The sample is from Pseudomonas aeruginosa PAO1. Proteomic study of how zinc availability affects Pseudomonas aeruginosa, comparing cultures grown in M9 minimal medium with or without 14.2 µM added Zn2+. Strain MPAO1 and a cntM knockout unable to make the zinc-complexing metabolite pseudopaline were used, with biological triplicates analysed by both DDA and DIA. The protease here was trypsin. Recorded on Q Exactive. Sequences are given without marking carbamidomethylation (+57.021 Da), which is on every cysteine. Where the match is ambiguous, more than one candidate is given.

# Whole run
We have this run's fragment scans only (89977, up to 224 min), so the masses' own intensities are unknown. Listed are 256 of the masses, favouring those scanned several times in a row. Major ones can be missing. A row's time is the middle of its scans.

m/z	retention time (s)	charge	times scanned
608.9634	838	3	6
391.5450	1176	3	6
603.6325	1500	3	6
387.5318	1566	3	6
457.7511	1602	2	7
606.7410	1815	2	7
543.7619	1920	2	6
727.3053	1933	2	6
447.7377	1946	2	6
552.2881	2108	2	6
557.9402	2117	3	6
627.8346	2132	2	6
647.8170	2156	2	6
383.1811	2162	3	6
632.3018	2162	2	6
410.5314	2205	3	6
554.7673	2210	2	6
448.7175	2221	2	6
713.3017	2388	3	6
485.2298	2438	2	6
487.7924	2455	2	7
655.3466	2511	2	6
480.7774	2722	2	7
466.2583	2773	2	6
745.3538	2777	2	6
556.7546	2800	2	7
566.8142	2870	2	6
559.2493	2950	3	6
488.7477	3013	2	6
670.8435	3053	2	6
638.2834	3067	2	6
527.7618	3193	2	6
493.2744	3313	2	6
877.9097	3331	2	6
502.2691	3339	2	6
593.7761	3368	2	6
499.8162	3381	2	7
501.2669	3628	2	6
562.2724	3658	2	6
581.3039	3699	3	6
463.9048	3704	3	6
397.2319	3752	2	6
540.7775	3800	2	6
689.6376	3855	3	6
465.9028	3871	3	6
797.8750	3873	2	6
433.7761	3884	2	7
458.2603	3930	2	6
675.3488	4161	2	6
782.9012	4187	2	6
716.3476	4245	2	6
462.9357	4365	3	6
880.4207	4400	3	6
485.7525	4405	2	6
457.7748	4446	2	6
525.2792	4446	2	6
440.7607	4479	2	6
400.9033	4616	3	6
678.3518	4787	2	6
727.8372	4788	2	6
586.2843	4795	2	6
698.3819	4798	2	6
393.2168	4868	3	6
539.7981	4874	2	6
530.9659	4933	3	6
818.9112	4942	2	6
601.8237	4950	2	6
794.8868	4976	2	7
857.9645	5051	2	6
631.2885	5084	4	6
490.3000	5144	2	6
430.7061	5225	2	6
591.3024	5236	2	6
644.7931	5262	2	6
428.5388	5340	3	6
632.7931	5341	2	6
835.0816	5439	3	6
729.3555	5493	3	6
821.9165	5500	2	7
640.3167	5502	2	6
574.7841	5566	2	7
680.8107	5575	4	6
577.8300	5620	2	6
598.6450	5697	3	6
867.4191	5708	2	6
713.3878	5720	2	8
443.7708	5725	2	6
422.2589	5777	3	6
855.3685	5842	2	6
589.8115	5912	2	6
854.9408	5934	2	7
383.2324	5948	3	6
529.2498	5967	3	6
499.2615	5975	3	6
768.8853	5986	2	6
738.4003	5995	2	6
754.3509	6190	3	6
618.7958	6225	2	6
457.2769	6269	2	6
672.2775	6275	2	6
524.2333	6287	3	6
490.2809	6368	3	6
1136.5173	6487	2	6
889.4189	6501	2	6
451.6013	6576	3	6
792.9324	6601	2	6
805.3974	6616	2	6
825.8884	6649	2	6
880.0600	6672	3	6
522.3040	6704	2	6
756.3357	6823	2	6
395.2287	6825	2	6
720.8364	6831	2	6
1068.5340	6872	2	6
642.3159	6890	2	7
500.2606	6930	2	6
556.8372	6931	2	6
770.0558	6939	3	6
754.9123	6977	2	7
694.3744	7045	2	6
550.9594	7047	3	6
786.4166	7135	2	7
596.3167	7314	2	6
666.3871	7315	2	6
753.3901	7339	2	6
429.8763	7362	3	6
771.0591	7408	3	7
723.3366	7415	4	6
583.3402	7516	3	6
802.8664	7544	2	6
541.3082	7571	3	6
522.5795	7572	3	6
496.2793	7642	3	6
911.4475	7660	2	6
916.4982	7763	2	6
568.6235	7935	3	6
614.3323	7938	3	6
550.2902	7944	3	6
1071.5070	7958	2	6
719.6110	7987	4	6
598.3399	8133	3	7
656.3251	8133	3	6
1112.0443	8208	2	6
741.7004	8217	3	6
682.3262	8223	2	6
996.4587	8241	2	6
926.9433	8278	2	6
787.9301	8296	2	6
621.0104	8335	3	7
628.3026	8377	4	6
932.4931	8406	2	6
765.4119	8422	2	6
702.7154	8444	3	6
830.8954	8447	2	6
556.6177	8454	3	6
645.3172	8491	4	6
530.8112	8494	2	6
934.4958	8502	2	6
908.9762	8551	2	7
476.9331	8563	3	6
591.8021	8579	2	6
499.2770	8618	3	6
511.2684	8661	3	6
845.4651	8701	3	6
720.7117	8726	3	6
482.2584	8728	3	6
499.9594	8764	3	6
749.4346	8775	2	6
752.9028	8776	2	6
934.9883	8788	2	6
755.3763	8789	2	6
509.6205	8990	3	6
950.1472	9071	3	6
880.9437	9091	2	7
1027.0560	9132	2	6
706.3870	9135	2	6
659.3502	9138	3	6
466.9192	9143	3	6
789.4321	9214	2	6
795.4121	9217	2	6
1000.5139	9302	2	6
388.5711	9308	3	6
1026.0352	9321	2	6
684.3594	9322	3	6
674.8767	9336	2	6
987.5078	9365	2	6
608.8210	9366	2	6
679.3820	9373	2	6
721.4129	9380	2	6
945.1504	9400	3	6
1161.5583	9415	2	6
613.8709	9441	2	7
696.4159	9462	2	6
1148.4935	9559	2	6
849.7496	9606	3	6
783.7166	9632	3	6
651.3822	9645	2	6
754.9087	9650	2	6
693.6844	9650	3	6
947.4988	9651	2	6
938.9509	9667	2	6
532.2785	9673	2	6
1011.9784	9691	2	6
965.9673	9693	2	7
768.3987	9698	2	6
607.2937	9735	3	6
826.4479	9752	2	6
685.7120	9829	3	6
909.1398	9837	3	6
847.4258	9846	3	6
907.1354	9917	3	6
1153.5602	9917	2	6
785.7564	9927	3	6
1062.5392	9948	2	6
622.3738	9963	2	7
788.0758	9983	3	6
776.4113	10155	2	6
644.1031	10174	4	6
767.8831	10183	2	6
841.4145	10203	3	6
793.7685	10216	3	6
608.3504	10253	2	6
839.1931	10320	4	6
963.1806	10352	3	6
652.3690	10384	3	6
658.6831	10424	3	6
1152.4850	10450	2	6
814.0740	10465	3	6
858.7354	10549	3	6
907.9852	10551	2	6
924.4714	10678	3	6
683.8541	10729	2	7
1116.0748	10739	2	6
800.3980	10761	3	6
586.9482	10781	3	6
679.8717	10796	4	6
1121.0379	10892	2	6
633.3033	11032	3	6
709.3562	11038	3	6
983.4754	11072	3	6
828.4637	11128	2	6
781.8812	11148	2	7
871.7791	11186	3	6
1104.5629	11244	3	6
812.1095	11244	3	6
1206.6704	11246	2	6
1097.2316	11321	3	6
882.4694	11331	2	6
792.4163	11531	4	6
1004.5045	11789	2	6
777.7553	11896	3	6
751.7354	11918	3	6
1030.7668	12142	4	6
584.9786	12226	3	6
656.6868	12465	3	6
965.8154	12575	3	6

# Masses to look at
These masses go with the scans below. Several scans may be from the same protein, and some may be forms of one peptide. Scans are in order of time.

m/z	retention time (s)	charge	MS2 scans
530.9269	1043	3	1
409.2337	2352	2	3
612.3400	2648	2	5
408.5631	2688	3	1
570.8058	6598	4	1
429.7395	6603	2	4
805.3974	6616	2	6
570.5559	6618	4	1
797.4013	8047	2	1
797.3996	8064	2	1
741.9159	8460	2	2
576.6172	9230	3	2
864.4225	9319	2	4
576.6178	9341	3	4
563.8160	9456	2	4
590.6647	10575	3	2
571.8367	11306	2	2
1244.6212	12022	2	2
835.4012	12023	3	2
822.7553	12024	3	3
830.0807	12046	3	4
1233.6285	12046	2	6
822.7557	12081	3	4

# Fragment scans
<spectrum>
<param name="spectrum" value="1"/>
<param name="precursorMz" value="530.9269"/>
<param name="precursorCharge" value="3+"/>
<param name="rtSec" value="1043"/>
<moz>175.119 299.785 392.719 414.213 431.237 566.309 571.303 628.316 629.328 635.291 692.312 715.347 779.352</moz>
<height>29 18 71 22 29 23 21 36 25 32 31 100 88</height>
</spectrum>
Leading candidate: DKRPDSLSGGM[+15.9949]QQR
Match confidence: fairly high, 90%
Peaks accounted for:
y1: 175.119
y3: 431.237
y5: 635.291
y6: 692.312
y7: 779.352
y3-NH3: 414.213
y6-CH4SO: 628.316
y7-CH4SO: 715.347

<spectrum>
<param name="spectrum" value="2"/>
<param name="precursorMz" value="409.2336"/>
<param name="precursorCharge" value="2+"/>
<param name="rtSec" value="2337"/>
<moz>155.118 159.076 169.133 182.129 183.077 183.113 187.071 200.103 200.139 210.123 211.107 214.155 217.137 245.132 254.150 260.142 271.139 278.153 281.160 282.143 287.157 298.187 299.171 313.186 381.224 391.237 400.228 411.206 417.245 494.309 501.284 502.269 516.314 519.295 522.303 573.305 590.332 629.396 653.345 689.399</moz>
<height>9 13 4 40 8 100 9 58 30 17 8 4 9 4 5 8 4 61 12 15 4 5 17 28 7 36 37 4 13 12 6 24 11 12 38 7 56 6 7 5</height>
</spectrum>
Leading candidate: QVAQIMK
Match confidence: high, 99%
Peaks accounted for:
y2: 278.153
y3: 391.237
y4: 519.295
y5: 590.332
y6: 689.399
b3: 299.171
y2-H2O: 260.142
y4-H2O: 501.284
y4-NH3: 502.269
y5-NH3: 573.305
y5-NH3 2+: 287.157
b2-H2O: 210.123
b2-NH3: 211.107
b3-H2O: 281.160
b3-NH3: 282.143
b5-H2O: 522.303
b6-H2O: 653.345
a2: 200.139
p-H2O 2+: 400.228
internal AQ: 200.103
internal IM-CO: 217.137
internal IM: 245.132
internal AQI: 313.186

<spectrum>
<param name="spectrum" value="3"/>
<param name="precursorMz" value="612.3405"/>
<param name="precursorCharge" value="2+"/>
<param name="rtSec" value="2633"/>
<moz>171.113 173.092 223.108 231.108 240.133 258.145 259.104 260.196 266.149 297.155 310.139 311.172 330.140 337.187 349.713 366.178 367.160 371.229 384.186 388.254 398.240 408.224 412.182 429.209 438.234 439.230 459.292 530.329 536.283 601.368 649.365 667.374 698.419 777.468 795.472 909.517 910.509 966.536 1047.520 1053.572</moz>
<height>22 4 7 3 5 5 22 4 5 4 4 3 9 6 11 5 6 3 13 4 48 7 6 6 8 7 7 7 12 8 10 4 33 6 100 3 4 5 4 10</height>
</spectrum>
Leading candidate: AVSGNPPAAAQIK
Match confidence: high, 99%
Peaks accounted for:
y2: 260.196
y3: 388.254
y4: 459.292
y5: 530.329
y6: 601.368
y7: 698.419
y7 2+: 349.713
y8: 795.472
y8 2+: 398.240
y9: 909.517
y10: 966.536
y11: 1053.572
b2: 171.113
b3: 258.145
b5: 429.209
y3-NH3: 371.229
b3-H2O: 240.133
b4-H2O: 297.155
b5-NH3: 412.182
internal SGN: 259.104
internal PPA: 266.149
internal PAAA: 311.172
internal PPAA: 337.187
internal GNPP: 366.178
internal PPAAA: 408.224
internal PAAAQ: 439.230
internal PPAAAQ: 536.283

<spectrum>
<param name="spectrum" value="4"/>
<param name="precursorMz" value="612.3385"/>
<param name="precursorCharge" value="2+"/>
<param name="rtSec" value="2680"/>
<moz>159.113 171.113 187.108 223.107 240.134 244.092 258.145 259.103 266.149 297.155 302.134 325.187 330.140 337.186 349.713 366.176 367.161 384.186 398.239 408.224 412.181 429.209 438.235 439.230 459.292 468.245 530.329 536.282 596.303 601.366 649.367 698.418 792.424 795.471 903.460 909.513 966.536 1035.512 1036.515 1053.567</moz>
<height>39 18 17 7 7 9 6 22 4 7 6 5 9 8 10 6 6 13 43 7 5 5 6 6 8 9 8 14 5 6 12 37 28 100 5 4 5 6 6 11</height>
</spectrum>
Same precursor as scan 3. Recurring here: that scan's y6, y7, y7 2+, y8, y8 2+, y9, y10 and y11.
Leading candidate: AVSGNPPAAAQIK
Match confidence: high, 99%
Peaks accounted for:
y4: 459.292
y5: 530.329
y6: 601.366
y7: 698.418
y7 2+: 349.713
y8: 795.471
y8 2+: 398.239
y9: 909.513
y10: 966.536
y11: 1053.567
b2: 171.113
b3: 258.145
b5: 429.209
b3-H2O: 240.134
b4-H2O: 297.155
b5-NH3: 412.181
internal SGN: 259.103
internal PPA: 266.149
internal PPAA: 337.186
internal GNPP: 366.176
internal PPAAA: 408.224
internal PAAAQ: 439.230
internal PPAAAQ: 536.282
Further peaks fit a co-eluting peptide: SVDQPVQTGYK [z=2] - b2 187.108, b3 302.134, y4 468.245, y5 596.303, y7 792.424, y9 1035.512

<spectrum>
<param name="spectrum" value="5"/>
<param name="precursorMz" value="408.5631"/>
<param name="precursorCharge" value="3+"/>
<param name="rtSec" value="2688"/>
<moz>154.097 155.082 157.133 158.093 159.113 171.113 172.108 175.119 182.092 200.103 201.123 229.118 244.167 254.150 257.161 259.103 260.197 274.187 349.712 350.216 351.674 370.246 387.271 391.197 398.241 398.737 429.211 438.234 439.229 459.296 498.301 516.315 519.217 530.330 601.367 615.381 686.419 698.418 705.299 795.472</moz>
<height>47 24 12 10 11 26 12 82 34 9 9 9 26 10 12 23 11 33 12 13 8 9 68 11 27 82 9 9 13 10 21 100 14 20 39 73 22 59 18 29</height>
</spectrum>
The same neutral mass as scan 3, at another charge. Recurring here: that scan's y2, y4, y5, y6, y7, y7 2+, y8 and y8 2+.
Leading candidate: AVSGNPPAAAQIK
Match confidence: high, 99%
Peaks accounted for:
y2: 260.197
y4: 459.296
y5: 530.330
y6: 601.367
y7: 698.418
y7 2+: 349.712
y8: 795.472
y8 2+: 398.241
b2: 171.113
b5: 429.211
y3-H2O: 370.246
internal SGN: 259.103
internal PAAAQ: 439.229

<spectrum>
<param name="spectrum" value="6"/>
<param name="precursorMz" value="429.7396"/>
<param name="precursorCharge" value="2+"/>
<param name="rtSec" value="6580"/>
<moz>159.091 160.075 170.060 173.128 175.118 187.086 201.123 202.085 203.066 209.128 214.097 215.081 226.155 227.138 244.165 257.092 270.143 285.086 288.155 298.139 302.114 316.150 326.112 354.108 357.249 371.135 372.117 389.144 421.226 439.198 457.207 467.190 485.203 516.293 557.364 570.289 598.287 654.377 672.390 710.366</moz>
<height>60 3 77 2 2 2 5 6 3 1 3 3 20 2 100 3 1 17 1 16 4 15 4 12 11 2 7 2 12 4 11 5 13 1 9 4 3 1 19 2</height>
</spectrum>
Leading candidate: WDSLLPK
Match confidence: high, 99%
Peaks accounted for:
y2: 244.165
y3: 357.249
y5: 557.364
y6: 672.390
b2: 302.114
b3: 389.144
y2-H2O: 226.155
y2-NH3: 227.138
y6-H2O: 654.377
b3-H2O: 371.135
p-NH3 2+: 421.226
internal SL-CO: 173.128
internal SL: 201.123
internal DS: 203.066
internal DSL-H2O: 298.139
internal DSL: 316.150
immonium W: 159.091

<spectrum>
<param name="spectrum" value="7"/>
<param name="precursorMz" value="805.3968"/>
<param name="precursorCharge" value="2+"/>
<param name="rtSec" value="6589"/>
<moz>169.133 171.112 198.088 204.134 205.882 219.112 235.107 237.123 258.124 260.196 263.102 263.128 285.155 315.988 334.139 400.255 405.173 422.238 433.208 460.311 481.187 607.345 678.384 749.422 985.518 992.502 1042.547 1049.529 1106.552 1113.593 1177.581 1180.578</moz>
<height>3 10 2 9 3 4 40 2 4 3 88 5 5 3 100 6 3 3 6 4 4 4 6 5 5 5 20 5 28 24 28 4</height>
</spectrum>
Leading candidate: DFAVAGGGGEAAM[+15.9949]TVLK
Match confidence: high, 99%
Peaks accounted for:
y2: 260.196
y4: 460.311
y5: 607.345
y6: 678.384
y7: 749.422
y10: 992.502
y11: 1049.529
y12: 1106.552
y13: 1177.581
b2: 263.102
b3: 334.139
b4: 433.208
y12-CH4SO: 1042.547
y13-CH4SO: 1113.593
a2: 235.107
internal AV: 171.112
internal FA: 219.112
internal VAGG: 285.155

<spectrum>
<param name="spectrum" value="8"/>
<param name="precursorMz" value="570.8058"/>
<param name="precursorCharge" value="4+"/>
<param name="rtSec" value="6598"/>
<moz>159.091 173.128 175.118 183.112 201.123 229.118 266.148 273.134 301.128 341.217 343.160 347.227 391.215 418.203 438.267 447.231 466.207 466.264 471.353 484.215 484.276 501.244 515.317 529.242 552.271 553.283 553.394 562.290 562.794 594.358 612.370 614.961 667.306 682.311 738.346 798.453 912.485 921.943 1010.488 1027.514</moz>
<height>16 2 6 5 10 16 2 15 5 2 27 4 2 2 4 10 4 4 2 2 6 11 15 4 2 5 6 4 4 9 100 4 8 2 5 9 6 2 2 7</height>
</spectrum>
Leading candidate: IIQHGKPEEIVLSPADDYVR with an M+1 precursor
Match confidence: fairly high, 85%
Competing matches: other (very low, 15%)
Peaks accounted for:
y1: 175.118
y4: 552.271
y5: 667.306
y6: 738.346
y7 2+: 418.203
b15-NH3 2+: 798.453

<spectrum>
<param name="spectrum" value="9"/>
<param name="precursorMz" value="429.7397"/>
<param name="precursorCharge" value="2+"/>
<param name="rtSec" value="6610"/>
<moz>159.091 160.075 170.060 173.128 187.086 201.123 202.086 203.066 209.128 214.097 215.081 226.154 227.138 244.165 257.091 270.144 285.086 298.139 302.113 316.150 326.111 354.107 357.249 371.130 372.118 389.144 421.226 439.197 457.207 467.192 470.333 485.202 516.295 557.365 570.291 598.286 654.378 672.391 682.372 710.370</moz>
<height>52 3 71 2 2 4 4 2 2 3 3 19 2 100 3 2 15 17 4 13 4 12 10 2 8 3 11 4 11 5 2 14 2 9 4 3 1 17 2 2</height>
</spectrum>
The same precursor as scan 6. The peaks in common include scan 6's b2, b3, y2, y3, y5 and y6.
Leading candidate: WDSLLPK
Match confidence: high, 99%
Peaks accounted for:
y2: 244.165
y3: 357.249
y4: 470.333
y5: 557.365
y6: 672.391
b2: 302.113
b3: 389.144
y2-H2O: 226.154
y2-NH3: 227.138
y6-H2O: 654.378
b3-H2O: 371.130
p-NH3 2+: 421.226
internal SL-CO: 173.128
internal SL: 201.123
internal DS: 203.066
internal DSL-H2O: 298.139
internal DSL: 316.150
immonium W: 159.091

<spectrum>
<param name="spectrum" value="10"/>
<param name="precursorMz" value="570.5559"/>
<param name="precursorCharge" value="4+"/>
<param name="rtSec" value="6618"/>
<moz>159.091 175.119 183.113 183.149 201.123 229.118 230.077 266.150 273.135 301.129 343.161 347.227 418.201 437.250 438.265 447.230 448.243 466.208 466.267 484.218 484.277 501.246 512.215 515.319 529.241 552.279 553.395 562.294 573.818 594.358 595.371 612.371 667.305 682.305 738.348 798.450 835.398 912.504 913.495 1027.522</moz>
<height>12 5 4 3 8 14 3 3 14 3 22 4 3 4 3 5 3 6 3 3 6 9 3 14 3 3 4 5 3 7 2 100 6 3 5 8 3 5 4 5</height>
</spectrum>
Leading candidate: IIQHGKPEEIVLSPADDYVR
Match confidence: fairly high, 90%
Peaks accounted for:
y1: 175.119
y3: 437.250
y4: 552.279
y5: 667.305
y6: 738.348
y7: 835.398
y7 2+: 418.201
b15-NH3 2+: 798.450
Further peaks fit a co-eluting peptide: LDNWPPASLK [z=2] - b2 229.118, b3 343.161, y3 347.227, y5 515.319, b4 529.241, y6 612.371, y9 1027.522

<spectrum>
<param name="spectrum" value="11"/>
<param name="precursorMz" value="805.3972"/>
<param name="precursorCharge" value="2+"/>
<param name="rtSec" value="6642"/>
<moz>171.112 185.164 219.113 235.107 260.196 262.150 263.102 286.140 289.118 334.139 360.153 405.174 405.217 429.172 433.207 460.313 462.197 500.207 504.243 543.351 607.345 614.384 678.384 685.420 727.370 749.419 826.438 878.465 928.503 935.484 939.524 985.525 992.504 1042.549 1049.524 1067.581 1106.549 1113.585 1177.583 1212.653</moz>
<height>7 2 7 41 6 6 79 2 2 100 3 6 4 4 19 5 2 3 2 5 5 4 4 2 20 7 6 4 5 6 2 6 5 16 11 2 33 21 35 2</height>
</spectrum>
The same precursor as scan 7. Recurring here: scan 7's y4, y5, y6, y7, y10, y11, y12 and y13.
Leading candidate: DFAVAGGGGEAAM[+15.9949]TVLK
Match confidence: high, 99%
Peaks accounted for:
y2: 260.196
y4: 460.313
y5: 607.345
y6: 678.384
y7: 749.419
y8: 878.465
y9: 935.484
y10: 992.504
y11: 1049.524
y12: 1106.549
y13: 1177.583
b2: 263.102
b3: 334.139
b4: 433.207
b5: 504.243
y5-CH4SO: 543.351
y6-CH4SO: 614.384
y7-CH4SO: 685.420
y10-CH4SO: 928.503
y11-CH4SO: 985.525
y12-CH4SO: 1042.549
y13-CH4SO: 1113.585
y14-CH4SO: 1212.653
a2: 235.107
internal AV: 171.112
internal FA: 219.113

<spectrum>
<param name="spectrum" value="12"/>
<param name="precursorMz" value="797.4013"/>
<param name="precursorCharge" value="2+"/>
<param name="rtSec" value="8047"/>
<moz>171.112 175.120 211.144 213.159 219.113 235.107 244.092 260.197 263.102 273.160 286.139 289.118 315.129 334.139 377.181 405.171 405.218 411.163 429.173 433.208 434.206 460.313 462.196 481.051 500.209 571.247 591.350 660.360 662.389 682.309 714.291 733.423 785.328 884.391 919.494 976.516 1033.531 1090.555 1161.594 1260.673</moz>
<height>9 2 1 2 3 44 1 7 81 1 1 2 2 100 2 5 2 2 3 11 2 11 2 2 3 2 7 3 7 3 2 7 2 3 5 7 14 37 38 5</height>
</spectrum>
Against scan 7, the neutral mass is about 15.99 Da lighter. Recurring here: that scan's b2, b3, b4, y2 and y4. Moved by the same mass: scan 7's y5 to 591.350, y6 to 662.389, y7 to 733.423, y10 to 976.516, y11 to 1033.531.
Leading candidate: DFAVAGGGGEAAMTVLK
Match confidence: high, 99%
Peaks accounted for:
y2: 260.197
y4: 460.313
y5: 591.350
y6: 662.389
y7: 733.423
y9: 919.494
y10: 976.516
y11: 1033.531
y12: 1090.555
y13: 1161.594
b2: 263.102
b3: 334.139
b4: 433.208
a2: 235.107
internal AV: 171.112
internal VL: 213.159
internal FA: 219.113
internal GGE: 244.092
internal GGEA: 315.129

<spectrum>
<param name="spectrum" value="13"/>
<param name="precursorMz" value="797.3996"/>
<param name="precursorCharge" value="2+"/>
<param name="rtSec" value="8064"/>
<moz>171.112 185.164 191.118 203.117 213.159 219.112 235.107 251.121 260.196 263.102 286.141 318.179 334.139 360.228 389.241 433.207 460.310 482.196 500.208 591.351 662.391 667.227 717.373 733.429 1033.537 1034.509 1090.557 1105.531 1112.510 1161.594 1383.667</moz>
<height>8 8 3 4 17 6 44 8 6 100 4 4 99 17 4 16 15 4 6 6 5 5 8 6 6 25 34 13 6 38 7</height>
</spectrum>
The same precursor as scan 12 and at about the same time. The peaks in common include scan 12's y2, y4, y5, y6, y7, y11, y12 and y13.
Leading candidate: DFAVAGGGGEAAMTVLK
Match confidence: high, 99%
Peaks accounted for:
y2: 260.196
y4: 460.310
y5: 591.351
y6: 662.391
y7: 733.429
y11: 1033.537
y12: 1090.557
y13: 1161.594
b2: 263.102
b3: 334.139
b4: 433.207
a2: 235.107
internal AV: 171.112
internal VL-CO: 185.164
internal FA-CO: 191.118
internal VL: 213.159
internal FA: 219.112
internal FAV: 318.179

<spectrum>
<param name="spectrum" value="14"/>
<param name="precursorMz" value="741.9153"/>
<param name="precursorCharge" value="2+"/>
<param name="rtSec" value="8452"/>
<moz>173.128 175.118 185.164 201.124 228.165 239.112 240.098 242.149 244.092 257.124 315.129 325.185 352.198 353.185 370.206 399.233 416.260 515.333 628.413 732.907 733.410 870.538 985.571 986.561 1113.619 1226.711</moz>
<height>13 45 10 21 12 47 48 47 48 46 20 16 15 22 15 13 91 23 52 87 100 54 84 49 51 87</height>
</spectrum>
Leading candidate: QQLQDELLVLQR
Match confidence: high, 99%
Peaks accounted for:
y1: 175.118
y3: 416.260
y4: 515.333
y5: 628.413
y7: 870.538
y8: 985.571
y9: 1113.619
y10: 1226.711
b2: 257.124
b3: 370.206
y3-NH3: 399.233
b2-H2O: 239.112
b2-NH3: 240.098
b3-H2O: 352.198
b3-NH3: 353.185
p-H2O 2+: 732.907
p-NH3 2+: 733.410
internal QL: 242.149
internal QD: 244.092

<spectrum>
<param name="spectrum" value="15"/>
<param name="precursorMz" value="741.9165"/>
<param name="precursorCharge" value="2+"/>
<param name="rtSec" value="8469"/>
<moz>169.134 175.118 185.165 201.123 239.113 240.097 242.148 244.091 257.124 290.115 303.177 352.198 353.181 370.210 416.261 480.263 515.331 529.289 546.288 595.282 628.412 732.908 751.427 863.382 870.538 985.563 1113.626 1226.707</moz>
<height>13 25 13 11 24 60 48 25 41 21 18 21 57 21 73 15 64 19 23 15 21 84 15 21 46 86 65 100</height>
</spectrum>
Same precursor as scan 14 and at about the same time. Recurring here: scan 14's y1, y3, y4, y5, y7, y8, y9 and y10.
Leading candidate: QQLQDELLVLQR
Match confidence: high, 99%
Peaks accounted for:
y1: 175.118
y2: 303.177
y3: 416.261
y4: 515.331
y5: 628.412
y7: 870.538
y8: 985.563
y9: 1113.626
y10: 1226.707
b2: 257.124
b3: 370.210
b2-H2O: 239.113
b2-NH3: 240.097
b3-H2O: 352.198
b3-NH3: 353.181
b5-H2O: 595.282
p-H2O 2+: 732.908
internal QL: 242.148
internal QD: 244.091

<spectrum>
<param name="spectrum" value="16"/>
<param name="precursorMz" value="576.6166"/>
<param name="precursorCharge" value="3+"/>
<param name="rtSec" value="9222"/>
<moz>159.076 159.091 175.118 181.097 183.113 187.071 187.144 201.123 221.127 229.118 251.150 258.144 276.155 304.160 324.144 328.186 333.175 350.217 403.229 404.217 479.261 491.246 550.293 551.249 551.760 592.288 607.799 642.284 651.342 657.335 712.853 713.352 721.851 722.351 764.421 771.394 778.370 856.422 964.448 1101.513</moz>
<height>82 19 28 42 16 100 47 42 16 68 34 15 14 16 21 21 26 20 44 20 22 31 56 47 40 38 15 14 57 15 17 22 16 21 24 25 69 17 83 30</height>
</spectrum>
Leading candidate: GEVEVLHWWTSAGEK
Match confidence: high, 99%
Peaks accounted for:
y2: 276.155
y3: 333.175
y4: 404.217
y5: 491.246
y6: 592.288
y7: 778.370
y8: 964.448
y9: 1101.513
y9 2+: 551.249
y10 2+: 607.799
y11 2+: 657.335
y12 2+: 721.851
y13 2+: 771.394
b2: 187.071
y12-H2O 2+: 712.853
y12-NH3 2+: 713.352
a2: 159.076
a3: 258.144
internal EV-CO: 201.123
internal EV: 229.118
internal LH: 251.150
internal HW: 324.144
internal VEV: 328.186
internal VLH: 350.217
internal EVLH: 479.261
immonium W: 159.091
y12 2+ isotope: 722.351

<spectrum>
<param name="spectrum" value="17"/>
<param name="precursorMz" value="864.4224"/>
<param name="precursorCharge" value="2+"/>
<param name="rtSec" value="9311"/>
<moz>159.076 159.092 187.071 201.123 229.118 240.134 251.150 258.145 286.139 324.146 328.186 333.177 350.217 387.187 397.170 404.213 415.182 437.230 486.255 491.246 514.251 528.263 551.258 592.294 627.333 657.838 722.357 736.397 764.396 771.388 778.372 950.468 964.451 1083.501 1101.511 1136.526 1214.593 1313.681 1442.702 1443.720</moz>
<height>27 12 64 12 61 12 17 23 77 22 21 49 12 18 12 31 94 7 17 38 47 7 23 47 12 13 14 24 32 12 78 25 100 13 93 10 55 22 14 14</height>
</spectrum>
The same neutral mass as scan 16, at another charge. Shared peaks include scan 16's y4, y5, y6, y7, y8, y9, y9 2+ and y13 2+.
Leading candidate: GEVEVLHWWTSAGEK
Match confidence: high, 99%
Peaks accounted for:
y3: 333.177
y4: 404.213
y5: 491.246
y6: 592.294
y7: 778.372
y8: 964.451
y9: 1101.511
y9 2+: 551.258
y10: 1214.593
y12: 1442.702
y13 2+: 771.388
b2: 187.071
b3: 286.139
b4: 415.182
b5: 514.251
b6: 627.333
b7: 764.396
b8: 950.468
y4-NH3: 387.187
y9-H2O: 1083.501
b4-H2O: 397.170
a2: 159.076
a3: 258.145
a5: 486.255
a7: 736.397
internal EV-CO: 201.123
internal EV: 229.118
internal LH: 251.150
internal HW: 324.146
internal VEV: 328.186
internal VLH: 350.217
internal LHW: 437.230
immonium W: 159.092

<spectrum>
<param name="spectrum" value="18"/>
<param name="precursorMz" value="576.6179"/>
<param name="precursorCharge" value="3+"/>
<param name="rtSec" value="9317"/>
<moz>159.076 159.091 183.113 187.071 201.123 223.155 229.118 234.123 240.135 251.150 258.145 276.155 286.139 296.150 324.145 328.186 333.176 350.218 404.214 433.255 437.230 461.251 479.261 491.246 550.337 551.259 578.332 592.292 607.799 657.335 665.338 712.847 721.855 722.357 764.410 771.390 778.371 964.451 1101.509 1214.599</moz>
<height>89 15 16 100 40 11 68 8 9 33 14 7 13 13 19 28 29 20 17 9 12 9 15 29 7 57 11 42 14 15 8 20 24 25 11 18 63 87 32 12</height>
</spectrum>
The same neutral mass as scan 17, in a different charge state and at about the same time. Shared peaks include scan 17's y5, y6, y7, y8, y9, y9 2+, y10 and y13 2+.
Leading candidate: GEVEVLHWWTSAGEK
Match confidence: high, 99%
Peaks accounted for:
y2: 276.155
y3: 333.176
y4: 404.214
y5: 491.246
y6: 592.292
y7: 778.371
y8: 964.451
y9: 1101.509
y9 2+: 551.259
y10: 1214.599
y10 2+: 607.799
y11 2+: 657.335
y12 2+: 721.855
y13 2+: 771.390
b2: 187.071
b3: 286.139
y12-H2O 2+: 712.847
a2: 159.076
a3: 258.145
internal EV-CO: 201.123
internal LH-CO: 223.155
internal EV: 229.118
internal LH: 251.150
internal HW-CO: 296.150
internal HW: 324.145
internal VEV: 328.186
internal VLH: 350.218
internal LHW: 437.230
internal EVLH: 479.261
immonium W: 159.091
y12 2+ isotope: 722.357

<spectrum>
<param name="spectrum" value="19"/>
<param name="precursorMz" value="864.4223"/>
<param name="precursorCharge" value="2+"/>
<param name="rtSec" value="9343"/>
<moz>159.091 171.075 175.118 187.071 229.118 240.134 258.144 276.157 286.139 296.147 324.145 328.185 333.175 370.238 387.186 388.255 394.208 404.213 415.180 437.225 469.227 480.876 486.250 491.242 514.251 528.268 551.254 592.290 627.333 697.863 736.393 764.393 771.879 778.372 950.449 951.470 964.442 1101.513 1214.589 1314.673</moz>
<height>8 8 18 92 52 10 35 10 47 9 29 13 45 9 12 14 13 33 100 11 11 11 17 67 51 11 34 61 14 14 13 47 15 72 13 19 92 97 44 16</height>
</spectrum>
Same precursor as scan 17. Shared peaks include scan 17's y4, y5, y6, y7, y8, y9, y9 2+ and y10.
Leading candidate: GEVEVLHWWTSAGEK
Match confidence: high, 99%
Peaks accounted for:
y2: 276.157
y3: 333.175
y4: 404.213
y5: 491.242
y6: 592.290
y7: 778.372
y8: 964.442
y9: 1101.513
y9 2+: 551.254
y10: 1214.589
b2: 187.071
b3: 286.139
b4: 415.180
b5: 514.251
b6: 627.333
b7: 764.393
y4-NH3: 387.186
a3: 258.144
a7: 736.393
internal EV: 229.118
internal HW: 324.145
internal VEV: 328.185
internal LHW: 437.225
immonium W: 159.091

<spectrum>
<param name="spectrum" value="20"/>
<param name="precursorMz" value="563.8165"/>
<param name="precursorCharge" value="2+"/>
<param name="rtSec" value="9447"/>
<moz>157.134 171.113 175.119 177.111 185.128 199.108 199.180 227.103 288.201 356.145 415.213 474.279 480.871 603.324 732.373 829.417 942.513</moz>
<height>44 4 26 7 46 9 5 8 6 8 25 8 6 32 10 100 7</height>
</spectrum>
Leading candidate: ALIPEEWLR
Match confidence: high, 99%
Peaks accounted for:
y1: 175.119
y2: 288.201
y3: 474.279
y4: 603.324
y5: 732.373
y6: 829.417
y6 2+: 415.213
y7: 942.513
b2: 185.128
a2: 157.134
internal PE-CO: 199.108
internal PE: 227.103
internal PEE: 356.145

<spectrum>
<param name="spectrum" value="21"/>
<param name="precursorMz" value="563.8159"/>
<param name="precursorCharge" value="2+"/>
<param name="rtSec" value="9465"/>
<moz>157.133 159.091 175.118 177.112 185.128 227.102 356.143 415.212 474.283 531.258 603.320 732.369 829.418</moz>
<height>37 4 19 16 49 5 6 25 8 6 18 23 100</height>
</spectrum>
Same precursor as scan 20 and at about the same time. Recurring here: scan 20's b2, y1, y3, y4, y5, y6 and y6 2+.
Leading candidate: ALIPEEWLR
Match confidence: high, 99%
Peaks accounted for:
y1: 175.118
y3: 474.283
y4: 603.320
y5: 732.369
y6: 829.418
y6 2+: 415.212
b2: 185.128
a2: 157.133
internal PE: 227.102
internal PEE: 356.143
immonium W: 159.091

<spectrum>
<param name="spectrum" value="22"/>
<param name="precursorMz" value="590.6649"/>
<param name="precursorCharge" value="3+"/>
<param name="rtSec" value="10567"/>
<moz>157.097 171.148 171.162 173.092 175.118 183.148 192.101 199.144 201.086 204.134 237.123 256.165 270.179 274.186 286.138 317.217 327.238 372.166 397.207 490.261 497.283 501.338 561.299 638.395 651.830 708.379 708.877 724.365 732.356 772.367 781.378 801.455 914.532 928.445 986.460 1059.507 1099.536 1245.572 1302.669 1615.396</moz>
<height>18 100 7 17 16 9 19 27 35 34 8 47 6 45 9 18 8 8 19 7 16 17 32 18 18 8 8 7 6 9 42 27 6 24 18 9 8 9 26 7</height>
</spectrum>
Leading candidate: VVGVLGDSELYHALLGK
Match confidence: high, 99%
Peaks accounted for:
y2: 204.134
y3: 317.217
y5: 501.338
y6: 638.395
y7: 801.455
y8: 914.532
y12: 1302.669
y12 2+: 651.830
y13 2+: 708.379
b2: 199.144
b3: 256.165
a2: 171.148
internal VG: 157.097
internal GVL: 270.179
internal LGD: 286.138
internal YHA: 372.166
y13 2+ isotope: 708.877

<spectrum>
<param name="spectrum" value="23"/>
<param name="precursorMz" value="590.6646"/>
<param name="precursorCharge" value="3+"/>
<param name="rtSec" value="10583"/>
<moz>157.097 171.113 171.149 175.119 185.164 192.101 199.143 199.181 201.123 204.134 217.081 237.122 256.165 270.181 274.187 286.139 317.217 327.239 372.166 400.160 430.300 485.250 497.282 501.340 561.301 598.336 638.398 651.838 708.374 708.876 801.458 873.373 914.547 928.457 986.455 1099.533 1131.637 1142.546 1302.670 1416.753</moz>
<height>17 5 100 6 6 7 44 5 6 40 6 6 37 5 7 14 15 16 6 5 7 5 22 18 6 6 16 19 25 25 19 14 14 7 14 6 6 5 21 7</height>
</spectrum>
The same precursor as scan 22 and at about the same time. Recurring here: that scan's y3, y5, y6, y7, y8, y12, y12 2+ and y13 2+.
Leading candidate: VVGVLGDSELYHALLGK
Match confidence: high, 99%
Peaks accounted for:
y2: 204.134
y3: 317.217
y4: 430.300
y5: 501.340
y6: 638.398
y7: 801.458
y8: 914.547
y12: 1302.670
y12 2+: 651.838
y13 2+: 708.374
b2: 199.143
b3: 256.165
a2: 171.149
internal VG: 157.097
internal LG: 171.113
internal SE: 217.081
internal GVL: 270.181
internal LGD: 286.139
internal YHA: 372.166
internal LYHA: 485.250
y13 2+ isotope: 708.876

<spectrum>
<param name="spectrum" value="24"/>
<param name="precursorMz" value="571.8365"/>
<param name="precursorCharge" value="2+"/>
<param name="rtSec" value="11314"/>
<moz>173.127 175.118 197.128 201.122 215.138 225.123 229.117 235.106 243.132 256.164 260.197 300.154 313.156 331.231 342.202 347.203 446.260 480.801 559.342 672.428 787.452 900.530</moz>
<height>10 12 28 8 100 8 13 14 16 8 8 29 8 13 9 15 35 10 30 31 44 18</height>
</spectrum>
Leading candidate: ELLDLIDALK
Match confidence: high, 99%
Peaks accounted for:
y2: 260.197
y3: 331.231
y4: 446.260
y5: 559.342
y6: 672.428
y7: 787.452
y8: 900.530
b2: 243.132
b2-H2O: 225.123
a2: 215.138
internal LD-CO: 201.122
internal LD: 229.117
internal IDA: 300.154
internal LLD: 342.202

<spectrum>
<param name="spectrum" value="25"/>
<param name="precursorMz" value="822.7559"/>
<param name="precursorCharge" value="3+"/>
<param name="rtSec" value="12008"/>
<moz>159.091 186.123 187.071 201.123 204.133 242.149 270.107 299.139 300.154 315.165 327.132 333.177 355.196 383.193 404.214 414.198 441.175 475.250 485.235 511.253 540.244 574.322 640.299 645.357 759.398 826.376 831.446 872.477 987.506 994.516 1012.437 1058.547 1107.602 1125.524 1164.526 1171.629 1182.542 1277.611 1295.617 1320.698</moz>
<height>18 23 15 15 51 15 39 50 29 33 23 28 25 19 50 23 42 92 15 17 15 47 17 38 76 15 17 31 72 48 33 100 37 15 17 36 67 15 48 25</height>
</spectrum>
Leading candidate: GPDIQEWGELGLLADLNAVAAEGK
Match confidence: high, 99%
Peaks accounted for:
y2: 204.133
y3: 333.177
y4: 404.214
y5: 475.250
y6: 574.322
y7: 645.357
y8: 759.398
y9: 872.477
y10: 987.506
y11: 1058.547
y12: 1171.629
b3: 270.107
b4: 383.193
b5: 511.253
b6: 640.299
b7: 826.376
b9: 1012.437
b10: 1125.524
b11: 1182.542
b12: 1295.617
y2-H2O: 186.123
y3-H2O: 315.165
b11-H2O: 1164.526
b12-H2O: 1277.611
a4: 355.196
internal GE: 187.071
internal IQ: 242.149
internal GEL: 300.154
internal ADLN: 414.198
immonium W: 159.091

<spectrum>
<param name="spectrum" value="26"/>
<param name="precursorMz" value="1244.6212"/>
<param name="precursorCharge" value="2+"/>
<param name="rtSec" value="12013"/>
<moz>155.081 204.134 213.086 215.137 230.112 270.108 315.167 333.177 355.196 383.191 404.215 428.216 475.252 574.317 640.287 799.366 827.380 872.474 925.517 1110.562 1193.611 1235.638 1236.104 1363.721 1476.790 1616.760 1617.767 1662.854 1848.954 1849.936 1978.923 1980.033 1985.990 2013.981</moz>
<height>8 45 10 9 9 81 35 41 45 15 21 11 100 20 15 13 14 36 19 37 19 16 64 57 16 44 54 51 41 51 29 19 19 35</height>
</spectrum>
Compared with scan 25, the neutral mass is about 21.98 Da heavier. Recurring here: that scan's b4, b6, y2, y3, y4, y5, y6 and y9. Moved by the same mass: that scan's y12 to 1193.611.
Leading candidate: GPDIQEWGELGLLADLNAVAAEGK + a sodium ion in place of a proton (+21.982 Da) (site open)
Match confidence: fairly high, 90%
Peaks accounted for:
y2: 204.134
y3: 333.177
y4: 404.215
y5: 475.252
y6: 574.317
y9: 872.474
y12: 1193.611
y14: 1363.721
y15: 1476.790
y17: 1662.854
y18: 1848.954
b2: 155.081
b3: 270.108
b4: 383.191
b6: 640.287
b15: 1616.760
b19: 2013.981
y3-H2O: 315.167
a4: 355.196
a19: 1985.990
p-H2O 2+: 1235.638
p-NH3 2+: 1236.104
internal PD: 213.086
b15 isotope: 1617.767

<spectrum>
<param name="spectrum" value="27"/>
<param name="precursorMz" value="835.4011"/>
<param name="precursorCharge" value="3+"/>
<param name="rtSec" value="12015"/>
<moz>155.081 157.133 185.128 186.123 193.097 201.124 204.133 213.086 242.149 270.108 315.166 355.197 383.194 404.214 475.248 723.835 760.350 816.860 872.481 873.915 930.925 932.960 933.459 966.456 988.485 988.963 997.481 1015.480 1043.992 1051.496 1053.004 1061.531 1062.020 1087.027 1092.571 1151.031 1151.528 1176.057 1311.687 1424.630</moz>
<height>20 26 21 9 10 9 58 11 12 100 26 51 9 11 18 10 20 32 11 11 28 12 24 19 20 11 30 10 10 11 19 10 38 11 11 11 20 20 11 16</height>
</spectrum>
Leading candidate: GPDIQEWGELGLLADLNAVAAEGK and a calcium ion in place of two protons (+37.947 Da), position not fixed by the fragments
Match confidence: low, 40%
Competing matches: other (low, 60%)
Peaks accounted for:
y2: 204.133
y4: 404.214
y5: 475.248
y9: 872.481
y18 2+: 932.960
y19 2+: 997.481
b2: 155.081
b3: 270.108
b4: 383.194
y2-H2O: 186.123
y3-H2O: 315.166
y19-H2O 2+: 988.485
y19-NH3 2+: 988.963
y20-NH3 2+: 1053.004
a4: 355.197
internal LA-CO: 157.133
internal LA: 185.128
internal PD: 213.086
internal IQ: 242.149
y18 2+ isotope: 933.459

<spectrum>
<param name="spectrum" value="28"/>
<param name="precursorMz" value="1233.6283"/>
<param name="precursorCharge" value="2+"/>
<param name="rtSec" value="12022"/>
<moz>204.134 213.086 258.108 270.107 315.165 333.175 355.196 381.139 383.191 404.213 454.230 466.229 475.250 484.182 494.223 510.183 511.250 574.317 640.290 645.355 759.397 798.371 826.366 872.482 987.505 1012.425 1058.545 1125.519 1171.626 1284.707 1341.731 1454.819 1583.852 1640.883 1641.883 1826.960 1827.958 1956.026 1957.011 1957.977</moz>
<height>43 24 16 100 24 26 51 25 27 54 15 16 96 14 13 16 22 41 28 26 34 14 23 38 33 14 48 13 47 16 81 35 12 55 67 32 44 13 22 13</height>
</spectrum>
Same neutral mass as scan 25, at another charge and at about the same time. Recurring here: scan 25's y5, y6, y7, y8, y9, y10, y11 and y12.
Leading candidate: GPDIQEWGELGLLADLNAVAAEGK
Match confidence: high, 99%
Peaks accounted for:
y2: 204.134
y3: 333.175
y4: 404.213
y5: 475.250
y6: 574.317
y7: 645.355
y8: 759.397
y9: 872.482
y10: 987.505
y11: 1058.545
y12: 1171.626
y13: 1284.707
y14: 1341.731
y15: 1454.819
y16: 1583.852
y17: 1640.883
y18: 1826.960
b3: 270.107
b4: 383.191
b5: 511.250
b6: 640.290
b7: 826.366
b9: 1012.425
b10: 1125.519
y3-H2O: 315.165
b5-NH3: 494.223
a4: 355.196
a7: 798.371
internal PD: 213.086
internal QE: 258.108
internal PDIQ: 454.230
y17 isotope: 1641.883
y18 isotope: 1827.958

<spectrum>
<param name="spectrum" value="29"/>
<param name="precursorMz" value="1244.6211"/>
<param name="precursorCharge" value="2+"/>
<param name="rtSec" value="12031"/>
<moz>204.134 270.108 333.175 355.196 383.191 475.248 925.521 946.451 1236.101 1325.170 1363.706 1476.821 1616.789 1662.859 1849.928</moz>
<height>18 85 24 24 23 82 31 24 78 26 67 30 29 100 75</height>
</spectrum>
Leading candidate: GPDIQEWGELGLLADLNAVAAEGK with a sodium ion in place of a proton (+21.982 Da) (unlocalised)
Match confidence: low, 40%
Competing matches: other (low, 60%)
Peaks accounted for:
y2: 204.134
y3: 333.175
y5: 475.248
y14: 1363.706
y17: 1662.859
b3: 270.108
b4: 383.191
a4: 355.196
p-NH3 2+: 1236.101

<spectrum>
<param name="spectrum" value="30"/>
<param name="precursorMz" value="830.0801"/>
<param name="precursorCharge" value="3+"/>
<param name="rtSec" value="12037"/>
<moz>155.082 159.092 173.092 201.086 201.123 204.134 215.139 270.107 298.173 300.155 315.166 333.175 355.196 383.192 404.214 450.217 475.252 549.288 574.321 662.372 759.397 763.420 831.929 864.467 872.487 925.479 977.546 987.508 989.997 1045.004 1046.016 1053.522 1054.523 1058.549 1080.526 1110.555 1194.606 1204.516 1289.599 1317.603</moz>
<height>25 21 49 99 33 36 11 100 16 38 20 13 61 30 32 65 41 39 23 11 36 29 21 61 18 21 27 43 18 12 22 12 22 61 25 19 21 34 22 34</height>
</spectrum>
The same neutral mass as scan 26, at another charge and at about the same time. A modification may sit on another residue here, which would move the fragments between the two sites. The peaks in common include scan 26's b3, b4, y2, y3, y4, y5, y6 and y9.
Leading candidate: GPDIQEWGELGLLADLNAVAAEGK with a sodium ion in place of a proton (+21.982 Da) (unlocalised)
Match confidence: fairly high, 90%
Peaks accounted for:
y2: 204.134
y3: 333.175
y4: 404.214
y5: 475.252
y6: 574.321
y8: 759.397
y9: 872.487
y10: 987.508
y11: 1058.549
y17 2+: 831.929
y20 2+: 1053.522
b2: 155.082
b3: 270.107
b4: 383.192
b11: 1204.516
b12: 1317.603
y3-H2O: 315.166
y14-H2O 2+: 662.372
y20-NH3 2+: 1045.004
a4: 355.196
internal AE-CO: 173.092
internal AE: 201.086
internal LAD: 300.155
immonium W: 159.092

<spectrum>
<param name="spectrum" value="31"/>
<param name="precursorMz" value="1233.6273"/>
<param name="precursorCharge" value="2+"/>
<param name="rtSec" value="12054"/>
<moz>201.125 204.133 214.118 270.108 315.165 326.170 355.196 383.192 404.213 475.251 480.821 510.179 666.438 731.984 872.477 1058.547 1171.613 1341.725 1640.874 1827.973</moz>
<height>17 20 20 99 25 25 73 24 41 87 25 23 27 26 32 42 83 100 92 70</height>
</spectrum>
The same precursor as scan 28. Shared peaks include scan 28's y2, y4, y5, y9, y11, y12, y14 and y17.
Leading candidate: GPDIQEWGELGLLADLNAVAAEGK
Match confidence: fairly high, 90%
Peaks accounted for:
y2: 204.133
y4: 404.213
y5: 475.251
y9: 872.477
y11: 1058.547
y12: 1171.613
y14: 1341.725
y17: 1640.874
b3: 270.108
b4: 383.192
y3-H2O: 315.165
a4: 355.196
internal PDI: 326.170

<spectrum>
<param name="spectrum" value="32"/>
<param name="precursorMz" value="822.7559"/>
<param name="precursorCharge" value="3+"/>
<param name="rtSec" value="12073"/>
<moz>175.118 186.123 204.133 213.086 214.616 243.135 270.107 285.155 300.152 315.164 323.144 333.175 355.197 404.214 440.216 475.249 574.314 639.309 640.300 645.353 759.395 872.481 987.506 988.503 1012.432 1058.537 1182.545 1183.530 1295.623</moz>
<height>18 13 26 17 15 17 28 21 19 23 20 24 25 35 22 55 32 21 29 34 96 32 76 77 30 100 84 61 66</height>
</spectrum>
The same precursor as scan 25. Recurring here: that scan's y4, y5, y6, y7, y8, y9, y10 and y11.
Leading candidate: GPDIQEWGELGLLADLNAVAAEGK
Match confidence: high, 99%
Peaks accounted for:
y2: 204.133
y3: 333.175
y4: 404.214
y5: 475.249
y6: 574.314
y7: 645.353
y8: 759.395
y9: 872.481
y10: 987.506
y11: 1058.537
b3: 270.107
b9: 1012.432
b11: 1182.545
b12: 1295.623
y2-H2O: 186.123
y3-H2O: 315.164
internal PD: 213.086
internal EL: 243.135
internal NAV: 285.155
internal GEL: 300.152
y10 isotope: 988.503

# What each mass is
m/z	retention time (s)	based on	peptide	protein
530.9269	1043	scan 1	DKRPDSLSGGM[+15.9949]QQR	Probable ATP-binding component of ABC transporter (Q9HTI8)
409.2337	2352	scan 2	QVAQIMK	Probable sugar-binding periplasmic protein (Q9HZ48)
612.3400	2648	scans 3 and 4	AVSGNPPAAAQIK	Probable sugar-binding periplasmic protein (Q9HZ48)
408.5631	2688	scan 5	AVSGNPPAAAQIK	Probable sugar-binding periplasmic protein (Q9HZ48)
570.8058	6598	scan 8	IIQHGKPEEIVLSPADDYVR with an M+1 precursor	Probable ATP-binding component of ABC transporter (Q9HTI8)
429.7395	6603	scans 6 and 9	WDSLLPK	Probable sugar-binding periplasmic protein (Q9HZ48)
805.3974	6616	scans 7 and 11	DFAVAGGGGEAAM[+15.9949]TVLK	Probable sugar-binding periplasmic protein (Q9HZ48)
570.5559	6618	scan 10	IIQHGKPEEIVLSPADDYVR	Probable ATP-binding component of ABC transporter (Q9HTI8)
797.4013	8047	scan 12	DFAVAGGGGEAAMTVLK	Probable sugar-binding periplasmic protein (Q9HZ48)
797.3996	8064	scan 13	DFAVAGGGGEAAMTVLK	Probable sugar-binding periplasmic protein (Q9HZ48)
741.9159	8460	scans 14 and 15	QQLQDELLVLQR	Probable ATP-binding component of ABC transporter (Q9HTI8)
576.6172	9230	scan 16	GEVEVLHWWTSAGEK	Probable sugar-binding periplasmic protein (Q9HZ48)
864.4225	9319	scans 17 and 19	GEVEVLHWWTSAGEK	Probable sugar-binding periplasmic protein (Q9HZ48)
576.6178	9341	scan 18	GEVEVLHWWTSAGEK	Probable sugar-binding periplasmic protein (Q9HZ48)
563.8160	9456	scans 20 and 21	ALIPEEWLR	VWA domain-containing protein (Q9I0D7)
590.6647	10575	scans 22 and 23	VVGVLGDSELYHALLGK	Probable ATP-binding component of ABC transporter (Q9HTI8)
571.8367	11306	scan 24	ELLDLIDALK	VWA domain-containing protein (Q9I0D7)
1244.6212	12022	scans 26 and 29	GPDIQEWGELGLLADLNAVAAEGK with a sodium ion in place of a proton (+21.982 Da); the site is not settled	Probable sugar-binding periplasmic protein (Q9HZ48)
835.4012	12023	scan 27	GPDIQEWGELGLLADLNAVAAEGK and a calcium ion in place of two protons (+37.947 Da), position not fixed by the fragments (only a guess)	Probable sugar-binding periplasmic protein (Q9HZ48), if the peptide is right
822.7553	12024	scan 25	GPDIQEWGELGLLADLNAVAAEGK	Probable sugar-binding periplasmic protein (Q9HZ48)
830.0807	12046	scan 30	GPDIQEWGELGLLADLNAVAAEGK + a sodium ion in place of a proton (+21.982 Da) (site open)	Probable sugar-binding periplasmic protein (Q9HZ48)
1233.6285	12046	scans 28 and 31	GPDIQEWGELGLLADLNAVAAEGK	Probable sugar-binding periplasmic protein (Q9HZ48)
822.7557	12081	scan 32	GPDIQEWGELGLLADLNAVAAEGK	Probable sugar-binding periplasmic protein (Q9HZ48)

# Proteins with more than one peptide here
- Scans 1, 8, 10, 14, 15, 22 and 23: 4 peptides of Probable ATP-binding component of ABC transporter (PA5376, Q9HTI8). These scans cover residues 162-175, 204-215, 246-265 and 373-389 of its 392 residues.
- Scans 2, 3, 4, 5, 6, 7, 9, 11, 12, 13, 16, 17, 18, 19, 25, 26, 28, 30, 31 and 32: 6 peptides of Probable sugar-binding periplasmic protein (PA3190, Q9HZ48). These scans cover residues 26-40, 59-75 and 78-128 of its 420 residues. Scans 27 and 29 may belong here too.
- Scans 20, 21 and 24: 2 peptides of VWA domain-containing protein (PA2705, Q9I0D7). These scans cover residues 20-29 and 78-86 of its 393 residues.